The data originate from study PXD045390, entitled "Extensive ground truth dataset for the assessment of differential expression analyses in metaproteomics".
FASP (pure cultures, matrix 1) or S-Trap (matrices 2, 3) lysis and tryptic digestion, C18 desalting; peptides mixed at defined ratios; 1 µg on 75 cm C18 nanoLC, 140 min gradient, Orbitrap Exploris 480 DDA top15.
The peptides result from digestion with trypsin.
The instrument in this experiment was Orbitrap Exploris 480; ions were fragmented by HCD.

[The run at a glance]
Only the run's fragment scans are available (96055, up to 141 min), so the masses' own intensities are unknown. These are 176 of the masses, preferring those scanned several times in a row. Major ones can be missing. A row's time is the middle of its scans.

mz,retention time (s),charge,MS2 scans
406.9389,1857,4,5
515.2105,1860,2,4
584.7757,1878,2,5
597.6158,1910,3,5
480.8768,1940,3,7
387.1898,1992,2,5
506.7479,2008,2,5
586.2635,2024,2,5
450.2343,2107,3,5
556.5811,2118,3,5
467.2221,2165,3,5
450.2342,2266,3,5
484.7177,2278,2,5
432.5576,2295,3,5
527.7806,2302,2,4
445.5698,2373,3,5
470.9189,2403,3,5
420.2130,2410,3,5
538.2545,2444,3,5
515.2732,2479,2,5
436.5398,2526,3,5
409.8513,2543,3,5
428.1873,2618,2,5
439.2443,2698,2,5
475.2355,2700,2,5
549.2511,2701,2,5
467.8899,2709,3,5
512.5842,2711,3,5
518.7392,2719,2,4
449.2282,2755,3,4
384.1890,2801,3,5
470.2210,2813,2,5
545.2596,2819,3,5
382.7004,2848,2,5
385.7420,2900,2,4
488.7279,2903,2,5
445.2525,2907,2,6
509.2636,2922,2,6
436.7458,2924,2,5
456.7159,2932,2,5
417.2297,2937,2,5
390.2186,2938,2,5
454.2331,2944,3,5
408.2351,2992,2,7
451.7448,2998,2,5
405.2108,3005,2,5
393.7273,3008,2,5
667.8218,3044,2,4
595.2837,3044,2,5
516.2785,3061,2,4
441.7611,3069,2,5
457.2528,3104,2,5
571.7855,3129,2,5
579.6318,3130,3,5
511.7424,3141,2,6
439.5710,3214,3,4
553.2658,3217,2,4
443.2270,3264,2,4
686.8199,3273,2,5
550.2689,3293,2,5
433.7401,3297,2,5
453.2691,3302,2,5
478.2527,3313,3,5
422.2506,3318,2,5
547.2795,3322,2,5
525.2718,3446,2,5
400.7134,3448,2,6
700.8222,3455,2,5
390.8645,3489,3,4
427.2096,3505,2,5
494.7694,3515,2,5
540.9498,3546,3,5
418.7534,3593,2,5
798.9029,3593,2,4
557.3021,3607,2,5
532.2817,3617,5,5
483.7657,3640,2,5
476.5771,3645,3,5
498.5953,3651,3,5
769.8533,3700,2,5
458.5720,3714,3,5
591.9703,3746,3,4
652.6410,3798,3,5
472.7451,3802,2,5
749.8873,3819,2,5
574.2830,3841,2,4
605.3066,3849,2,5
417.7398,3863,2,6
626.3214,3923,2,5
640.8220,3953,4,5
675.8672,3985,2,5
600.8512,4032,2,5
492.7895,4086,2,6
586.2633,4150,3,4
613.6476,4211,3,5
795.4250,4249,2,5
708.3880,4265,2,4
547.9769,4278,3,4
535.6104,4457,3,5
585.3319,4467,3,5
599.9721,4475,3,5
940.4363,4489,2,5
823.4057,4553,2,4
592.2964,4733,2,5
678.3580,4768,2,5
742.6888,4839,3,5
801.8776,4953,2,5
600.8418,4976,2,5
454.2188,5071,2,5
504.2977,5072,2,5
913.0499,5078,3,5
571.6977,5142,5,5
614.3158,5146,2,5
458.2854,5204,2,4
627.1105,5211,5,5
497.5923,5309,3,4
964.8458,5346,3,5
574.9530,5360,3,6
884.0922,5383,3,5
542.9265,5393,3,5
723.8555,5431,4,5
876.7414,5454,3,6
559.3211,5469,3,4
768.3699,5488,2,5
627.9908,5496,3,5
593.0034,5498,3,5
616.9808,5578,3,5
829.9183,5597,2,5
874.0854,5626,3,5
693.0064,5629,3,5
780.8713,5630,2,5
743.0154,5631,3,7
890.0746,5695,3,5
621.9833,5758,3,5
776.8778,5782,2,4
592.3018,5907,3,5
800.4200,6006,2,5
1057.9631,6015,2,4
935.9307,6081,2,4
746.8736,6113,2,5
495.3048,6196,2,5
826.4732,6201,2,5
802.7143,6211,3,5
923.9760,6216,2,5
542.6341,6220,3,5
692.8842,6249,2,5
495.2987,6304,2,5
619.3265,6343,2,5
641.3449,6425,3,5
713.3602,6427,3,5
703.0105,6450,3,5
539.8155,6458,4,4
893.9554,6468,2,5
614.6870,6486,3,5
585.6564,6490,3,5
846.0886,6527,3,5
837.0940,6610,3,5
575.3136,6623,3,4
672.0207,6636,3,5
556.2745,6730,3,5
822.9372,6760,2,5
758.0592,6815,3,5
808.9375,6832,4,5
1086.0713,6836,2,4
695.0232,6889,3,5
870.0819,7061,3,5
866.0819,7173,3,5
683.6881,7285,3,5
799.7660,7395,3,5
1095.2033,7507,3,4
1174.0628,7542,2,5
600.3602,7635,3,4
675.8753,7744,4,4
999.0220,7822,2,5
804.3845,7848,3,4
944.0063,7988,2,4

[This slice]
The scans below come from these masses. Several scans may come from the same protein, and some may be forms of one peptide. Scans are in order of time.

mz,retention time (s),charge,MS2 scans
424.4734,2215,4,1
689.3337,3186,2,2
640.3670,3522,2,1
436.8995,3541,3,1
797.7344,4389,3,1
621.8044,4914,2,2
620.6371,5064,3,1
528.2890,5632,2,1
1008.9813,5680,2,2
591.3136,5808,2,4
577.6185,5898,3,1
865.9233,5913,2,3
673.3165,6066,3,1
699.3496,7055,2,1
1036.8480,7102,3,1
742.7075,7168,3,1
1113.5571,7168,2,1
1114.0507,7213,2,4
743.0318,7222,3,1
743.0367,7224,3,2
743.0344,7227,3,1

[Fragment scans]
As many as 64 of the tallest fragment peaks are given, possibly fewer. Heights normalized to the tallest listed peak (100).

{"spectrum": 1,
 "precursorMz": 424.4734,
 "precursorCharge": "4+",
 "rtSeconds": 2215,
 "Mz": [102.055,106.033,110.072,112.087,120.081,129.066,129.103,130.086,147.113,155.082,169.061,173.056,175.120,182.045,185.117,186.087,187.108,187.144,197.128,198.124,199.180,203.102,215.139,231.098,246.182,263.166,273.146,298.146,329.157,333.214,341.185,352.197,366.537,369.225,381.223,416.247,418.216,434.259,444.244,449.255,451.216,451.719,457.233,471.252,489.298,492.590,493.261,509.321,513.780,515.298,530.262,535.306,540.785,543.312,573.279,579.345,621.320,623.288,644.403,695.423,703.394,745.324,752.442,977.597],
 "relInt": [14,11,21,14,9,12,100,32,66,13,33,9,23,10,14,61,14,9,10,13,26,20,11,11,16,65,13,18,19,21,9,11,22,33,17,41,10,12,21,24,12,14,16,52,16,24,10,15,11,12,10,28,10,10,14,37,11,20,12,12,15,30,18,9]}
Possible identities: none found

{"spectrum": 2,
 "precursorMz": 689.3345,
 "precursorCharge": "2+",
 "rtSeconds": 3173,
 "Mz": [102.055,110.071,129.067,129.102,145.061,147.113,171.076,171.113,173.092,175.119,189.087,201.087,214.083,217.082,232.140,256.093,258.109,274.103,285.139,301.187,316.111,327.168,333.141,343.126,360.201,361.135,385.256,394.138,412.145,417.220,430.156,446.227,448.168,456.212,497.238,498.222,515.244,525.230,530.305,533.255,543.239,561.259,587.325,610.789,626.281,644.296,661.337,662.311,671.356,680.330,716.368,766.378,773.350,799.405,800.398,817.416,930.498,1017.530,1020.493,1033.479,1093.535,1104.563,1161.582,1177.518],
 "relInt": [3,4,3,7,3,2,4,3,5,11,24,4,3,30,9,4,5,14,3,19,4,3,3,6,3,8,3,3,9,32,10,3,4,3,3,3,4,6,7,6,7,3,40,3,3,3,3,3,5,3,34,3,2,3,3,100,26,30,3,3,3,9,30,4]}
Possible identities:
1) SEGSSITEGIGQGR (99%)
Assignments: 102.055 Imm-E, 145.061 internal GS, 171.113 internal GI, 175.119 y1, 189.087 a2, 217.082 b2, 232.140 y2, 256.093 b3-H2O, 274.103 b3, 333.141 a4, 343.126 b4-H2O, 360.201 y3, 361.135 b4, 417.220 y4, 430.156 b5-H2O, 448.168 b5, 530.305 y5, 543.239 b6-H2O, 587.325 y6, 680.330 parent-H2O++, 716.368 y7, 799.405 y8-H2O, 817.416 y8, 930.498 y9, 1017.530 y10, 1104.563 y11, 1161.582 y12

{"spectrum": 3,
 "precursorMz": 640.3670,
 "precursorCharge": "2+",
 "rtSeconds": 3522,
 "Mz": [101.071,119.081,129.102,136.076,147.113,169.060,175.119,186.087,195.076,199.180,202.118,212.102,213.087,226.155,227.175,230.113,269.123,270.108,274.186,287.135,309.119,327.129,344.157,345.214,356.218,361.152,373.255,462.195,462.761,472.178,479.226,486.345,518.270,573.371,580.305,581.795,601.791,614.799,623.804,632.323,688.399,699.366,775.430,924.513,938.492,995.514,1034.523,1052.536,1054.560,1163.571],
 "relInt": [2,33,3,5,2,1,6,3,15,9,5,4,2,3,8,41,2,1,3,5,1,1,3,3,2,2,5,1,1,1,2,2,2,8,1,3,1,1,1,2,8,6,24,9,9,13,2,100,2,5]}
Possible identities: no peptide assigned
Several fragments fit a peptide of similar m/z: TQGGYSDSIVVR, charge 2, m/z 641.33; its peaks: 175.119 y1, 230.113 b2, 274.186 y2, 287.135 b3, 344.157 b4, 373.255 y3, 573.371 y5, 688.399 y6, 775.430 y7, 938.492 y8, 995.514 y9, 1052.536 y10

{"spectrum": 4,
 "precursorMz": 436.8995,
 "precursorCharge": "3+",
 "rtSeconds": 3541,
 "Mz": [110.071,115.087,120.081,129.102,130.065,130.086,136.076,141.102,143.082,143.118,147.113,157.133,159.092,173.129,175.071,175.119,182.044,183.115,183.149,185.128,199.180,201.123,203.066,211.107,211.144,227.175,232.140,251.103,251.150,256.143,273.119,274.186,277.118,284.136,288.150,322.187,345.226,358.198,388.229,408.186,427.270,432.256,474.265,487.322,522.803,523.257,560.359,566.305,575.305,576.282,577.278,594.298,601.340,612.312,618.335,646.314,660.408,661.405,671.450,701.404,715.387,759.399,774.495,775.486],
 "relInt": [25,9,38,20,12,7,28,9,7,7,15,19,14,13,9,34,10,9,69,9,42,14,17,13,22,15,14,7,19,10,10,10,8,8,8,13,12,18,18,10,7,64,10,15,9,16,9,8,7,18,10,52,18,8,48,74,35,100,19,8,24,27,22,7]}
Possible identities:
1) LHGTNAPWSIGR (99%)
Assignments: 110.071 Imm-H, 159.092 Imm-W, 175.119 y1, 232.140 y2, 251.150 b2, 273.119 internal GTN, 345.226 y3, 358.198 y6++, 432.256 y4, 523.257 b5, 566.305 a6, 576.282 b6-H2O, 577.278 b6-NH3, 594.298 b6, 618.335 y5, 715.387 y6

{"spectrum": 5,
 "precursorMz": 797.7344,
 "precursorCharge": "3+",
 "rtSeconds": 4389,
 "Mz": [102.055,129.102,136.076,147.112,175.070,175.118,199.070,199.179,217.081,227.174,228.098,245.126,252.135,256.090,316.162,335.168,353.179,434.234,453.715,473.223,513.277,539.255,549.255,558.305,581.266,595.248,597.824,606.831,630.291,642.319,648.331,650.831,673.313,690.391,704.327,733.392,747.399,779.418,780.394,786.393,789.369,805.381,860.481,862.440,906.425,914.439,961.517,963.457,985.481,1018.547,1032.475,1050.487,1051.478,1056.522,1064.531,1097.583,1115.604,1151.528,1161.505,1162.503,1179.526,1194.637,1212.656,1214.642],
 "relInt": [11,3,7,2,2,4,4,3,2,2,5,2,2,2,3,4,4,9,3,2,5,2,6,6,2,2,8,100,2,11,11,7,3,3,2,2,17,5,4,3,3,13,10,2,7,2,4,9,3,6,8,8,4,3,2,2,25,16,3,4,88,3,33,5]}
Possible identities:
1) RQEVEYTGSEPPGTIVVDTASR (99%)
Assignments: 102.055 Imm-E, 136.076 Imm-Y, 175.118 y1, 199.070 internal SE-H2O, 217.081 internal SE, 245.126 y2-NH3, 252.135 internal PPG, 316.162 y3-NH3, 353.179 internal PPGT, 434.234 y4, 453.715 b7++, 473.223 b8-H2O++, 513.277 b4, 549.255 y5, 558.305 y11++, 581.266 b10-H2O++, 597.824 y12-H2O++, 606.831 y12++, 642.319 b5, 648.331 y6, 747.399 y7, 805.381 b6, 860.481 y8, 906.425 b7, 961.517 y9, 963.457 b8, 1018.547 y10, 1032.475 b9-H2O, 1050.487 b9, 1056.522 b20-H2O++, 1097.583 y11-H2O, 1115.604 y11, 1151.528 a10, 1161.505 b10-H2O, 1162.503 b10-NH3, 1179.526 b10, 1194.637 y12-H2O, 1212.656 y12

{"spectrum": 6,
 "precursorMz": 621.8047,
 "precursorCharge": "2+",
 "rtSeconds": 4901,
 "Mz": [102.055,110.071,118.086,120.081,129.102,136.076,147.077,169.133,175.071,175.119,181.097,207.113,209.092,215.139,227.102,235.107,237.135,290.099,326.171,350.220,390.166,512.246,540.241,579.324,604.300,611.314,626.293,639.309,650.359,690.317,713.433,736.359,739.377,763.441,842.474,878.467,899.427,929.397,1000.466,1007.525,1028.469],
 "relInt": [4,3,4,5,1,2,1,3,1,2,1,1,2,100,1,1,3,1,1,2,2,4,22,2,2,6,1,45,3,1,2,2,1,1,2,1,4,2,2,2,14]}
Possible identities:
1) SSDIHVPYEPV (99%)
Assignments: 102.055 Imm-E, 110.071 Imm-H, 118.086 y1, 136.076 Imm-Y, 147.077 a2, 175.071 b2, 209.092 internal EP-H2O, 215.139 y2, 227.102 internal EP, 237.135 internal HV, 290.099 b3, 326.171 y3-H2O, 350.220 internal IHV, 390.166 internal PYE, 512.246 a5, 540.241 b5, 604.300 y5, 611.314 a6, 639.309 b6, 736.359 b7, 899.427 b8, 1028.469 b9
Looks chimeric with: FSEDLAYLQR, charge 2, m/z 621.31; its peaks: 175.119 y1, 235.107 b2, 579.324 y4, 650.359 y5, 763.441 y6, 878.467 y7

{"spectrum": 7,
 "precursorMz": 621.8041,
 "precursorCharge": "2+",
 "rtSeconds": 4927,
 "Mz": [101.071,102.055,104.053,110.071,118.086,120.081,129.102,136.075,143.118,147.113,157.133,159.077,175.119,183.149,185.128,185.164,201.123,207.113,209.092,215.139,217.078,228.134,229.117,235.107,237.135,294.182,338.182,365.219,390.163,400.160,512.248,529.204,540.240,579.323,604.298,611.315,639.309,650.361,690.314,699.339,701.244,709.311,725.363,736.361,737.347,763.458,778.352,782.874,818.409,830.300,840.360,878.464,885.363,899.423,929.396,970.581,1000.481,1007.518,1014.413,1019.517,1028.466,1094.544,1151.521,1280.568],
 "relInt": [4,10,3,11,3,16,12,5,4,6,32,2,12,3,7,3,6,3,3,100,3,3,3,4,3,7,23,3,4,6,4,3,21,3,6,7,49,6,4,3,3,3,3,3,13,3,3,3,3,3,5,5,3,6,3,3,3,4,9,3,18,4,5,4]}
The same precursor as scan 6 and at about the same time. Shared peaks include that scan's b5, b6, b7, b8, b9, y1, y2 and y5.
Possible identities:
1) SSDIHVPYEPV (99%)
Assignments: 102.055 Imm-E, 110.071 Imm-H, 118.086 y1, 136.075 Imm-Y, 201.123 internal DI-CO, 215.139 y2, 229.117 internal DI, 237.135 internal HV, 390.163 internal PYE, 512.248 a5, 540.240 b5, 604.298 y5, 611.315 a6, 639.309 b6, 736.361 b7, 899.423 b8, 1028.466 b9
Looks chimeric with: AIDFHEGDEIDEQAFK, charge 3, m/z 621.95; its peaks: 147.113 y1, 185.128 b2, 294.182 y2, 365.219 y3, 737.347 y6, 1014.413 b9, 1151.521 y10, 1280.568 y11

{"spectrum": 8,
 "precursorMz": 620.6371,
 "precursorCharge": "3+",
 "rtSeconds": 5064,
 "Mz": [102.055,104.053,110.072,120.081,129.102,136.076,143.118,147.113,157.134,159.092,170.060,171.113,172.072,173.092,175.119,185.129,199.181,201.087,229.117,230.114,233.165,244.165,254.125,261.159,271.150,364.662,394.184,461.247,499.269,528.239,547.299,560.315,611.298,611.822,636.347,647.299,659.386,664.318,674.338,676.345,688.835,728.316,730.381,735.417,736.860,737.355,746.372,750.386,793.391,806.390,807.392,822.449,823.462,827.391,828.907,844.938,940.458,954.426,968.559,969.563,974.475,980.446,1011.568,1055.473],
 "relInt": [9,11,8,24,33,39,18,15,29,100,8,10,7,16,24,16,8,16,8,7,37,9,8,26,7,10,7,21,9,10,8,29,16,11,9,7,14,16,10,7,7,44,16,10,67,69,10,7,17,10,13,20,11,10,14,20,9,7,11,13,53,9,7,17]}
Possible identities:
1) AEWPSWKPTNDMIQR picked at isotope +1 (60%)
2) another sequence or form (40%)
Assignments: 102.055 Imm-E, 104.053 Imm-M, 159.092 Imm-W, 173.092 a2, 175.119 y1, 201.087 b2, 499.269 internal PSWK, 547.299 y4, 736.860 y12++, 737.355 y12++ isotope, 974.475 y8

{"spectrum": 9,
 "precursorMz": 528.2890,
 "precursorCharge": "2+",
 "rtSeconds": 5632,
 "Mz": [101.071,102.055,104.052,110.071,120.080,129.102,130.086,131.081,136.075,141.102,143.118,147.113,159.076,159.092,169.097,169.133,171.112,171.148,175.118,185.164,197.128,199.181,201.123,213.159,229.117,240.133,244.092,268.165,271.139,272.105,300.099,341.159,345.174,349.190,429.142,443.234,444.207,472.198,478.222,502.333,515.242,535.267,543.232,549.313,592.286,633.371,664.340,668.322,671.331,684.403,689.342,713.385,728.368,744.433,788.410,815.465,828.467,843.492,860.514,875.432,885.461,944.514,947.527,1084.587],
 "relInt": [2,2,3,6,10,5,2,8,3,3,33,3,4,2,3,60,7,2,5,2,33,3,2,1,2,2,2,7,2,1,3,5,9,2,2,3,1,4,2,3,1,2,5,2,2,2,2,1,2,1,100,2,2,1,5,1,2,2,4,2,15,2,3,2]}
Possible identities:
1) GLPVPGWMAK (99%)
Assignments: 104.052 Imm-M, 129.102 y1-H2O, 130.086 y1-NH3, 143.118 a2, 147.113 y1, 159.092 Imm-W, 169.133 internal PV-CO, 171.112 b2, 197.128 internal PV, 201.123 y2-NH3, 268.165 b3, 341.159 internal PGW, 345.174 y6++, 349.190 y3, 443.234 y8++, 472.198 internal PGWM, 535.267 y4, 592.286 y5, 668.322 internal PVPGWM, 689.342 y6, 788.410 y7, 885.461 y8

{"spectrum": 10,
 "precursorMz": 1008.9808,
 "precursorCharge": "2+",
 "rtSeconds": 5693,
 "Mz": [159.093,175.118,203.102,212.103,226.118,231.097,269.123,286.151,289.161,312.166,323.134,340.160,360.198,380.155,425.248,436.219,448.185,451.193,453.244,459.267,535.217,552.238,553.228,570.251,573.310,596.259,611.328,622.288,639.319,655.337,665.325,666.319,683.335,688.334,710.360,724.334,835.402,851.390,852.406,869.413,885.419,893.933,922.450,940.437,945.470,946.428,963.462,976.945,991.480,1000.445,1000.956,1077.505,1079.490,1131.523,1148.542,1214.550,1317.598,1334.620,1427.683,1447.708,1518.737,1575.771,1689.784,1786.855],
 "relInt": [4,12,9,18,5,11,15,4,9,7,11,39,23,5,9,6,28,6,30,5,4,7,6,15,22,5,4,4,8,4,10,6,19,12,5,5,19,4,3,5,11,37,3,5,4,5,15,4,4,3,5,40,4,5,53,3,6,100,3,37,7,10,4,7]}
Possible identities:
1) TEPNGAIWANQFDNVANR (99%)
Assignments: 159.093 Imm-W, 175.118 y1, 203.102 a2, 212.103 internal PN, 231.097 b2, 269.123 internal PNG, 289.161 y2, 340.160 internal PNGA, 360.198 y3, 453.244 internal PNGAI, 459.267 y4, 552.238 b6-H2O, 553.228 b6-NH3, 570.251 b6, 573.310 y5, 639.319 internal PNGAIW, 655.337 a7, 665.325 b7-H2O, 683.335 b7, 688.334 y6, 835.402 y7, 869.413 b8, 885.419 y16-NH3++, 893.933 y16++, 946.428 y8-NH3, 963.462 y8, 1077.505 y9, 1131.523 y10-NH3, 1148.542 y10, 1317.598 y11-NH3, 1334.620 y11, 1447.708 y12, 1518.737 y13, 1575.771 y14, 1786.855 y16

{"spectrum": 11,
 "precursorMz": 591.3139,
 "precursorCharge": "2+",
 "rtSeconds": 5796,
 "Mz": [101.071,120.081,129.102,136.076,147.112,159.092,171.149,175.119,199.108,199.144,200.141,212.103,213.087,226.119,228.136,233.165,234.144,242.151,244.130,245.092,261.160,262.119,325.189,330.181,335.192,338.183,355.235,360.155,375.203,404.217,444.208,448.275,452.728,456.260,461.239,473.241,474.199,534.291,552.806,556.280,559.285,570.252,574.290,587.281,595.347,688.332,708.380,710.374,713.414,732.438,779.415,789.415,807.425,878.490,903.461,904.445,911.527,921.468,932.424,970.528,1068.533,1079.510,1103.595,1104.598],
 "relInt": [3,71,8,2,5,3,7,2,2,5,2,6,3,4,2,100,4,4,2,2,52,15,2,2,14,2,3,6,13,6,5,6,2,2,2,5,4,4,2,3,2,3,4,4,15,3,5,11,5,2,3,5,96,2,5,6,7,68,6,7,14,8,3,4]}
Possible identities:
1) LFNPDFLTSK (99%)
Assignments: 120.081 Imm-F, 129.102 y1-H2O, 147.112 y1, 212.103 internal NP, 213.087 internal PD, 233.165 a2, 234.144 y2, 261.160 b2, 262.119 internal FN, 335.192 y3, 360.155 internal PDF, 375.203 b3, 404.217 y7++, 448.275 y4, 452.728 y8-NH3++, 461.239 y8++, 473.241 internal PDFL, 474.199 internal FNPD, 559.285 a5, 570.252 b5-NH3, 574.290 internal PDFLT, 587.281 b5, 595.347 y5, 710.374 y6, 789.415 y7-H2O, 807.425 y7, 903.461 y8-H2O, 904.445 y8-NH3, 921.468 y8, 1068.533 y9
Looks chimeric with: VVIQLLPQVAPEHVAR, charge 3, m/z 590.35; its peaks: 175.119 y1, 199.144 b2, 708.380 y6, 779.415 y7, 878.490 y8, 1103.595 y10

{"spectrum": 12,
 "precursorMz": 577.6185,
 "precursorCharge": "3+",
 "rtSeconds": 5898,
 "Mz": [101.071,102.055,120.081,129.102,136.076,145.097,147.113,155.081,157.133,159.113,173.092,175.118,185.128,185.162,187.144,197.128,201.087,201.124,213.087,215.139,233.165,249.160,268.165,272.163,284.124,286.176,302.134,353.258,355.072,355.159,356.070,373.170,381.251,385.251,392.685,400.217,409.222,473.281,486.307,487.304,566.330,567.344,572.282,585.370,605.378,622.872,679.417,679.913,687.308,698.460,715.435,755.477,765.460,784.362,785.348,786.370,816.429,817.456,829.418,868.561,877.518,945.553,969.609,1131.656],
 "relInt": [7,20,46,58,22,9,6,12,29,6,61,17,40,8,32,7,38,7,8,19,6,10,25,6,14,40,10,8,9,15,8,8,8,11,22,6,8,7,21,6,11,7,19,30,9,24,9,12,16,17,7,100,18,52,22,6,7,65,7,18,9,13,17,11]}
Possible identities:
1) ITANLEGFTPDFSYR (65%)
2) ITANLEGFTPDYAYR (25%)
More than one sequence is compatible with the scan.
Assignments (first sequence): 102.055 Imm-E, 120.081 Imm-F, 136.076 Imm-Y, 175.118 y1, 187.144 a2, 197.128 b2-H2O, 215.139 b2, 268.165 b3-H2O, 286.176 b3, 392.685 y6++, 400.217 b4, 572.282 y4, 687.308 y5, 784.362 y6

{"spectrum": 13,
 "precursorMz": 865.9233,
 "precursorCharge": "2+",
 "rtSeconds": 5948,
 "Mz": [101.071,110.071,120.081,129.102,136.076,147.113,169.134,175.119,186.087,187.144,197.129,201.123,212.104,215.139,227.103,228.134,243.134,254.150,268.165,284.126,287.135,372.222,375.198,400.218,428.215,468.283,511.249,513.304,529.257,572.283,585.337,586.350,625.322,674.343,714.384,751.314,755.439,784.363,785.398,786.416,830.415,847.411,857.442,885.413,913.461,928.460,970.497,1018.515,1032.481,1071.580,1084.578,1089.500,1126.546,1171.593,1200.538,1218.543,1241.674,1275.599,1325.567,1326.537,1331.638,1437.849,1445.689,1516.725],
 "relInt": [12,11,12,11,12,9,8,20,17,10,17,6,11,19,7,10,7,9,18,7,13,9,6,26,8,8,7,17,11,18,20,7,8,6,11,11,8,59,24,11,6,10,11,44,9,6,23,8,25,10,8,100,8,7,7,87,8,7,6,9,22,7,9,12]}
Possible identities:
1) ITANLEGFTPDFSYR (85%)
2) another sequence or form (15%)
Assignments: 120.081 Imm-F, 136.076 Imm-Y, 175.119 y1, 186.087 internal AN, 187.144 a2, 197.129 b2-H2O, 215.139 b2, 228.134 internal NL, 243.134 internal LE, 268.165 b3-H2O, 287.135 internal TAN, 372.222 a4, 400.218 b4, 428.215 internal ANLE, 513.304 b5, 572.283 y4, 625.322 b6-NH3, 784.363 y6, 885.413 y7, 1032.481 y8, 1089.500 y9, 1200.538 y10-H2O, 1218.543 y10, 1331.638 y11, 1516.725 y13

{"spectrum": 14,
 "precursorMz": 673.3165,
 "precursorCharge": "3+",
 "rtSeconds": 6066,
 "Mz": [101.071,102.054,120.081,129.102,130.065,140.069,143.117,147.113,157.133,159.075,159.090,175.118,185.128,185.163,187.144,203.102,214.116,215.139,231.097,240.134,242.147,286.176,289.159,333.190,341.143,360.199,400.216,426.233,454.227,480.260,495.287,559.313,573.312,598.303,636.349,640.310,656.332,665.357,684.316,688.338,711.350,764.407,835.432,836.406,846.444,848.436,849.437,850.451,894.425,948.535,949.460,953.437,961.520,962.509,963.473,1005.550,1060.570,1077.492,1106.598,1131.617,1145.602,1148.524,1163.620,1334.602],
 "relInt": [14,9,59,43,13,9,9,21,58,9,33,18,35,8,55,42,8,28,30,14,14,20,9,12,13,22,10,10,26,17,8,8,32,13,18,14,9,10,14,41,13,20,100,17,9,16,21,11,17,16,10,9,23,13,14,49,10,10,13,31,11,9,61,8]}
Against scan 10, the neutral mass is about 0.98 Da heavier. Recurring here: scan 10's y2, y3, y5, y6, y8, y9, y10 and y11. Moved by the same mass, divided by the ion's charge: scan 10's b7 to 684.316, y16++ to 894.425.
Possible identities:
1) TEPN(+0.98)GAIWANQFDNVANR (90%)
Assignments: 101.071 Imm-Q, 102.054 Imm-E, 120.081 Imm-F, 159.090 Imm-W, 175.118 y1, 203.102 a2, 231.097 b2, 242.147 internal GAI, 289.159 y2, 341.143 internal PN(+0.98)GA, 360.199 y3, 454.227 internal PN(+0.98)GAI, 573.312 y5, 640.310 internal PN(+0.98)GAIW, 684.316 b7, 688.338 y6, 894.425 y16++, 963.473 y8, 1077.492 y9, 1148.524 y10, 1334.602 y11

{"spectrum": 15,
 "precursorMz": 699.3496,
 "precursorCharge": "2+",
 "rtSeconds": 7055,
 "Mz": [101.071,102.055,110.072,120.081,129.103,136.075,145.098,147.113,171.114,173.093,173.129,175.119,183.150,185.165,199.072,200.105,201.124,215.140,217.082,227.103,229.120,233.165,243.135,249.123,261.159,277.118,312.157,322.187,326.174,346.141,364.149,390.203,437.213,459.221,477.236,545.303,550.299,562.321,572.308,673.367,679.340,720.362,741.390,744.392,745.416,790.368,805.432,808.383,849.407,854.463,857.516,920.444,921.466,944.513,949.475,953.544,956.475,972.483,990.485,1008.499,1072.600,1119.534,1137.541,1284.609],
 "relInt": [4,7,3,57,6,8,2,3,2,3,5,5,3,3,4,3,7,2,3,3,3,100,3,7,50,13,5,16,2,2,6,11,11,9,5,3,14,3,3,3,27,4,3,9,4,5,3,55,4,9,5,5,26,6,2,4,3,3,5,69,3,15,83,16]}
Possible identities:
1) LFESLEEIDRF (99%)
Assignments: 102.055 Imm-E, 120.081 Imm-F, 173.129 internal SL-CO, 199.072 internal ES-H2O, 201.124 internal SL, 215.140 internal LE-CO, 217.082 internal ES, 229.120 internal ID, 233.165 a2, 243.135 internal LE, 249.123 internal FE-CO, 261.159 b2, 277.118 internal FE, 322.187 y2, 346.141 internal FES-H2O, 364.149 internal FES, 390.203 b3, 437.213 y3, 459.221 b4-H2O, 477.236 b4, 550.299 y4, 572.308 b5-H2O, 679.340 y5, 790.368 y6-H2O, 808.383 y6, 921.466 y7, 990.485 y8-H2O, 1008.499 y8, 1119.534 y9-H2O, 1137.541 y9, 1284.609 y10

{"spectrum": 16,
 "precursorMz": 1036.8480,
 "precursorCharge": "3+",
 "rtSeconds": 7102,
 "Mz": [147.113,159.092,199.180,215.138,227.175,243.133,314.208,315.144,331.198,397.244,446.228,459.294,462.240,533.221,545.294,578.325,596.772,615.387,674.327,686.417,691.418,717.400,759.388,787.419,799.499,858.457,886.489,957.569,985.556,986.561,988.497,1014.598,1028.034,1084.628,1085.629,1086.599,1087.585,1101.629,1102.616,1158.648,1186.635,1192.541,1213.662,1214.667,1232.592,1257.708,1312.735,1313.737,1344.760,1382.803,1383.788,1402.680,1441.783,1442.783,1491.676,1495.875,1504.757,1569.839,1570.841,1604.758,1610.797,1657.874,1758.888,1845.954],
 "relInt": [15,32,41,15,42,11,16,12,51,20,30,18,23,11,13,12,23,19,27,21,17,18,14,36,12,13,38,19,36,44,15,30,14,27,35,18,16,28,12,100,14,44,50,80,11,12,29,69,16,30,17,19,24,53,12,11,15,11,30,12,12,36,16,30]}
Possible identities:
1) EIWQDTDGKVDGFIC(+57.02)SVGSGGTLAGVAAGLK (90%)
Assignments: 147.113 y1, 159.092 Imm-W, 215.138 a2, 243.133 b2, 459.294 y5, 615.387 y7, 686.417 y8, 799.499 y9, 957.569 y11, 1014.598 y12, 1101.629 y13, 1158.648 y14, 1257.708 y15, 1344.760 y16, 1491.676 b13, 1504.757 y17, 1604.758 b14
Looks chimeric with: ILSTSQEVEVVVLEVDPSK, charge 2, m/z 1036.06; its peaks: 227.175 b2, 314.208 b3, 331.198 y3, 545.294 y5, 759.388 b7, 787.419 y7, 858.457 b8, 886.489 y8, 985.556 y9, 1084.628 y10, 1213.662 y11, 1312.735 y12, 1441.783 y13, 1569.839 y14

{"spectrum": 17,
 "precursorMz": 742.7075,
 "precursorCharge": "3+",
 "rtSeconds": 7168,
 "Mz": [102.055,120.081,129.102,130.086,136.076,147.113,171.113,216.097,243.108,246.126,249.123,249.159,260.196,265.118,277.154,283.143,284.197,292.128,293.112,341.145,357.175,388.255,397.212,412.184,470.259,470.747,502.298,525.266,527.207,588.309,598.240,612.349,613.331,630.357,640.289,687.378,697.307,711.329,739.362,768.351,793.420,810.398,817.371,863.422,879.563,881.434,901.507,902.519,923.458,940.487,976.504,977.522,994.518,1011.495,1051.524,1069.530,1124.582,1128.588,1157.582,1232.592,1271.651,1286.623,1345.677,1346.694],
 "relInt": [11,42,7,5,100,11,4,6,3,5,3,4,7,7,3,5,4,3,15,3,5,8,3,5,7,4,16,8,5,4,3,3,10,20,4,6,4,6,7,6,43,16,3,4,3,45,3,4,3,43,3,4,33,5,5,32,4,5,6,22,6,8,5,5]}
Possible identities:
1) IGIADPDGAALYEFYQNGALK (99%)
Assignments: 102.055 Imm-E, 120.081 Imm-F, 129.102 y1-H2O, 130.086 y1-NH3, 136.076 Imm-Y, 147.113 y1, 171.113 b2, 243.108 internal QN, 249.159 internal LY-CO, 260.196 y2, 265.118 internal YE-CO, 277.154 internal LY, 284.197 b3, 292.128 internal YQ, 293.112 internal YE, 341.145 internal PDGA, 357.175 internal GIAD, 388.255 y4, 397.212 y7++, 412.184 internal PDGAA, 470.259 b5, 470.747 y8++, 502.298 y5, 525.266 internal PDGAAL, 613.331 y6-NH3, 630.357 y6, 739.362 b8, 793.420 y7, 810.398 b9, 863.422 b10-H2O, 881.434 b10, 923.458 y8-NH3, 940.487 y8, 976.504 b11-H2O, 994.518 b11, 1051.524 y9-H2O, 1069.530 y9, 1157.582 b12, 1232.592 y10, 1286.623 b13, 1345.677 y11

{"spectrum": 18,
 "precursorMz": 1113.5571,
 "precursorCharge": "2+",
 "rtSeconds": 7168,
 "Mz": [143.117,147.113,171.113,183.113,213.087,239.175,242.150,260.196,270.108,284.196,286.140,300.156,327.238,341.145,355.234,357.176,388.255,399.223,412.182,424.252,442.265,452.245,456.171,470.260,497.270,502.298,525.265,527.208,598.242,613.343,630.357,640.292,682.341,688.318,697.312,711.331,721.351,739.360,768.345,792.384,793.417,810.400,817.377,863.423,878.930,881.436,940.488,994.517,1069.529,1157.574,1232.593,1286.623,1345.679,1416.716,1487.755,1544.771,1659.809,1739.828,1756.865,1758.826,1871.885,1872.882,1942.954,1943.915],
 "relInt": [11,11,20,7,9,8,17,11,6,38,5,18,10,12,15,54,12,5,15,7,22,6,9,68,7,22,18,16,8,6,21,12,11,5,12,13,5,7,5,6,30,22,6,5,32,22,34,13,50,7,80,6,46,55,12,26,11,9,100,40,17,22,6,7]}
Same neutral mass as scan 17, in a different charge state and at about the same time. The peaks in common include that scan's y4, y5, y6, y7, y8, y9, y10 and y11.
Possible identities:
1) IGIADPDGAALYEFYQNGALK (99%)
Assignments: 143.117 a2, 147.113 y1, 171.113 b2, 213.087 internal DP, 242.150 internal GIA, 260.196 y2, 270.108 internal PDG, 284.196 b3, 300.156 internal IAD, 327.238 a4, 341.145 internal PDGA, 355.234 b4, 357.176 internal GIAD, 388.255 y4, 412.182 internal PDGAA, 442.265 a5, 452.245 b5-H2O, 470.260 b5, 502.298 y5, 525.265 internal PDGAAL, 630.357 y6, 682.341 b7, 721.351 b8-H2O, 739.360 b8, 792.384 b9-H2O, 793.417 y7, 810.400 b9, 863.423 b10-H2O, 878.930 y16++, 881.436 b10, 940.488 y8, 994.517 b11, 1069.529 y9, 1157.574 b12, 1232.593 y10, 1286.623 b13, 1345.679 y11, 1416.716 y12, 1487.755 y13, 1544.771 y14, 1659.809 y15, 1739.828 y16-NH3, 1756.865 y16, 1871.885 y17, 1872.882 y17 isotope

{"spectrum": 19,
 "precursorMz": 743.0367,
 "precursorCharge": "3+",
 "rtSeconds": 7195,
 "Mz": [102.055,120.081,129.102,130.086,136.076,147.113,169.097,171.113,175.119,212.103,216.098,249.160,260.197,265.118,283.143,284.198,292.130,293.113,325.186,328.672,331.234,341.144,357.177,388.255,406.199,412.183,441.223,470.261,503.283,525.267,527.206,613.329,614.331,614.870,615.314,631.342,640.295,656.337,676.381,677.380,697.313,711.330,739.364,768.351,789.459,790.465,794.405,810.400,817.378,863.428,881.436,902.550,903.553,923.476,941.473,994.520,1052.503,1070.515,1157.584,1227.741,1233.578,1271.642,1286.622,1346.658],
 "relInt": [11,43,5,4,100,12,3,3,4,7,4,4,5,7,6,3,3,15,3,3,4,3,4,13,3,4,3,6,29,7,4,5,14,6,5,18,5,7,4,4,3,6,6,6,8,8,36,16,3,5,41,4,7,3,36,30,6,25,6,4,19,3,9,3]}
Against scan 17, this peptide measures about 0.99 Da heavier. Recurring here: scan 17's b9, b10, b11, b12, b13, y1, y2 and y4. Shifted by that mass: that scan's y5 to 503.283, y6 to 631.342, y7 to 794.405, y8 to 941.473, y9 to 1070.515.
Possible identities:
1) IGIADPDGAALYEFYQN(+0.98)GALK (99%)
Assignments: 102.055 Imm-E, 120.081 Imm-F, 129.102 y1-H2O, 130.086 y1-NH3, 136.076 Imm-Y, 147.113 y1, 171.113 b2, 260.197 y2, 265.118 internal YE-CO, 284.198 b3, 292.130 internal YQ, 293.113 internal YE, 331.234 y3, 341.144 internal PDGA, 357.177 internal GIAD, 388.255 y4, 406.199 internal LYE, 412.183 internal PDGAA, 470.261 b5, 503.283 y5, 525.267 internal PDGAAL, 631.342 y6, 739.364 b8, 794.405 y7, 810.400 b9, 863.428 b10-H2O, 881.436 b10, 941.473 y8, 994.520 b11, 1052.503 y9-H2O, 1070.515 y9, 1157.584 b12, 1233.578 y10, 1286.622 b13, 1346.658 y11

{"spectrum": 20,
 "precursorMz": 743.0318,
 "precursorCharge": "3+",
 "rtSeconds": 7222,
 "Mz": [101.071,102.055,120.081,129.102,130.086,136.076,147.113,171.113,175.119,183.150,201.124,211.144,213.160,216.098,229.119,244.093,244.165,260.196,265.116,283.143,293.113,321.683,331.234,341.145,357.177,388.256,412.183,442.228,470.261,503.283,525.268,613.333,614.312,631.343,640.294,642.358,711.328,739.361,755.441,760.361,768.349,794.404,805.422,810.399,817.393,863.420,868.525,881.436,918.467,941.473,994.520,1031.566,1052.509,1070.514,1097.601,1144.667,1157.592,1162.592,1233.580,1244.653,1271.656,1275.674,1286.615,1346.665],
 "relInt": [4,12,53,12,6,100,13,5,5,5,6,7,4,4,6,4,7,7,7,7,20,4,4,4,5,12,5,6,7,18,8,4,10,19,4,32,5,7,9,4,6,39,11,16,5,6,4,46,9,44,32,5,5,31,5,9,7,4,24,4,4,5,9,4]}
Same precursor as scan 19 and at about the same time. The peaks in common include scan 19's y4, y5, y6, y7, y8, y9, y10 and y11.
Possible identities:
1) IGIADPDGAALYEFYQN(+0.98)GALK (99%)
Assignments: 101.071 Imm-Q, 102.055 Imm-E, 120.081 Imm-F, 129.102 y1-H2O, 130.086 y1-NH3, 136.076 Imm-Y, 147.113 y1, 171.113 b2, 216.098 internal QN(+0.98)-CO, 244.093 internal QN(+0.98), 260.196 y2, 265.116 internal YE-CO, 293.113 internal YE, 331.234 y3, 341.145 internal PDGA, 357.177 internal GIAD, 388.256 y4, 412.183 internal PDGAA, 470.261 b5, 503.283 y5, 525.268 internal PDGAAL, 614.312 y6-NH3, 631.343 y6, 739.361 b8, 794.404 y7, 810.399 b9, 863.420 b10-H2O, 881.436 b10, 941.473 y8, 994.520 b11, 1052.509 y9-H2O, 1070.514 y9, 1157.592 b12, 1233.580 y10, 1346.665 y11

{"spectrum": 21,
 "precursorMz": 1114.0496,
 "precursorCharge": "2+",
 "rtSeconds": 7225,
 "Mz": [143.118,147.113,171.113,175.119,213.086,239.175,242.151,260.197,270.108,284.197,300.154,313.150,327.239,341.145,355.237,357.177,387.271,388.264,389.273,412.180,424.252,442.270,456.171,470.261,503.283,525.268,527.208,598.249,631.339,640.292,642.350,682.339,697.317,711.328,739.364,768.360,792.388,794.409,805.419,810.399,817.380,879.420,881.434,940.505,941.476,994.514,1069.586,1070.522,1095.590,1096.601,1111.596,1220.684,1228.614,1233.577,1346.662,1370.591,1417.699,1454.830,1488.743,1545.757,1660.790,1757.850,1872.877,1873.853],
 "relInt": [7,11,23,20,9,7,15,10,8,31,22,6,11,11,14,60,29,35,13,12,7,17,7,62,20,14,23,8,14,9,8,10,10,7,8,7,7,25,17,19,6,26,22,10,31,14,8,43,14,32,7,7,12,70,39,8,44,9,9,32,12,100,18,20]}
The same neutral mass as scan 19, in a different charge state and at about the same time. Recurring here: that scan's y2, y5, y6, y7, y8, y9, y10 and y11.
Possible identities:
1) IGIADPDGAALYEFYQN(+0.98)GALK (90%)
Assignments: 143.118 a2, 147.113 y1, 171.113 b2, 213.086 internal DP, 242.151 internal GIA, 260.197 y2, 270.108 internal PDG, 284.197 b3, 300.154 internal IAD, 327.239 a4, 341.145 internal PDGA, 355.237 b4, 357.177 internal GIAD, 412.180 internal PDGAA, 470.261 b5, 503.283 y5, 525.268 internal PDGAAL, 631.339 y6, 682.339 b7, 739.364 b8, 792.388 b9-H2O, 794.409 y7, 810.399 b9, 879.420 y16++, 881.434 b10, 941.476 y8, 994.514 b11, 1070.522 y9, 1233.577 y10, 1346.662 y11, 1417.699 y12, 1488.743 y13, 1545.757 y14, 1660.790 y15, 1757.850 y16, 1872.877 y17

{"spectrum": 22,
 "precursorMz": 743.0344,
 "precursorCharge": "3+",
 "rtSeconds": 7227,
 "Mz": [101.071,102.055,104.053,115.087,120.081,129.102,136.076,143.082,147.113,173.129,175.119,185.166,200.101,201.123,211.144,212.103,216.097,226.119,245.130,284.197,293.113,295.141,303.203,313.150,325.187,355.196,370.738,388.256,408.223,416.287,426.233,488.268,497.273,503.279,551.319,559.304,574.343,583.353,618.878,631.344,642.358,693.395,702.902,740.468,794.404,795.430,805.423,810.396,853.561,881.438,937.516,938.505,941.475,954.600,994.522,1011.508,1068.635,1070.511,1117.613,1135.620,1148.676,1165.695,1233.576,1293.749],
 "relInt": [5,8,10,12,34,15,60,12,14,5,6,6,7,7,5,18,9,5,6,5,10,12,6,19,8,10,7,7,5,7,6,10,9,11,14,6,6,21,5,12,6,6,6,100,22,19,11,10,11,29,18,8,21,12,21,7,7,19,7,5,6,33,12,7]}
Same neutral mass as scan 21, in a different charge state and at about the same time. Shared peaks include that scan's b11, y1, y5, y6, y7, y8, y9 and y10.
Possible identities:
1) IGIADPDGAALYEFYQN(+0.98)GALK (98%)
Assignments: 101.071 Imm-Q, 102.055 Imm-E, 120.081 Imm-F, 129.102 y1-H2O, 136.076 Imm-Y, 147.113 y1, 200.101 internal GAA, 284.197 b3, 388.256 y4, 503.279 y5, 631.344 y6, 794.404 y7, 810.396 b9, 881.438 b10, 941.475 y8, 994.522 b11, 1070.511 y9, 1233.576 y10

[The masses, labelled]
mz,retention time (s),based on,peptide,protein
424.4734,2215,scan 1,unassigned,-
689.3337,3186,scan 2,SEGSSITEGIGQGR,cysB
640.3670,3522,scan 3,unassigned,-
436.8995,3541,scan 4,LHGTNAPWSIGR,ErfK/YbiS/YhnG oxidoreductase (Q1MCK6)
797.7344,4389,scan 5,RQEVEYTGSEPPGTIVVDTASR,ErfK/YbiS/YhnG oxidoreductase (Q1MCK6)
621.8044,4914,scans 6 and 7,SSDIHVPYEPV,cysB
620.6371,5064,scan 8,AEWPSWKPTNDMIQR picked at isotope +1 (uncertain),"ErfK/YbiS/YhnG oxidoreductase (Q1MCK6), if the peptide is right"
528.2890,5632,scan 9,GLPVPGWMAK,cysB
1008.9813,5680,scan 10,TEPNGAIWANQFDNVANR,cysB
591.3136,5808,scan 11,LFNPDFLTSK,cysB
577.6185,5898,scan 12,ITANLEGFTPDFSYR (uncertain),-
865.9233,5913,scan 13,ITANLEGFTPDFSYR,-
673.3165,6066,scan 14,TEPN(+0.98)GAIWANQFDNVANR,cysB
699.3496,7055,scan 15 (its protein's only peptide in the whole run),LFESLEEIDRF,MerR family transcriptional regulator (Q1M940) (rests on one peptide)
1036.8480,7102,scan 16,EIWQDTDGKVDGFIC(+57.02)SVGSGGTLAGVAAGLK,cysB
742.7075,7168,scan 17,IGIADPDGAALYEFYQNGALK,cysB
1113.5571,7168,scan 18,IGIADPDGAALYEFYQNGALK,cysB
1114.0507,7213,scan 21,IGIADPDGAALYEFYQN(+0.98)GALK,cysB
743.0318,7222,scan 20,IGIADPDGAALYEFYQN(+0.98)GALK,cysB
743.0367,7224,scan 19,IGIADPDGAALYEFYQN(+0.98)GALK,cysB
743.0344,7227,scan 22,IGIADPDGAALYEFYQN(+0.98)GALK,cysB

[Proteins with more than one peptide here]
- Scans 2, 6, 7, 9, 10, 11, 14, 16, 17, 18, 19, 20, 21 and 22: 7 peptides of Cysteine synthase (cysB, Q1MHT9, Rhizobium johnstonii). These scans cover residues 141-158, 168-198, 206-240 and 315-345 of its 345 residues.
- Scans 4 and 5: 2 peptides of ErfK/YbiS/YhnG oxidoreductase (RL3834, Q1MCK6, Rhizobium johnstonii). These scans cover residues 47-68 and 154-165 of its 195 residues. Scan 8 may belong here too.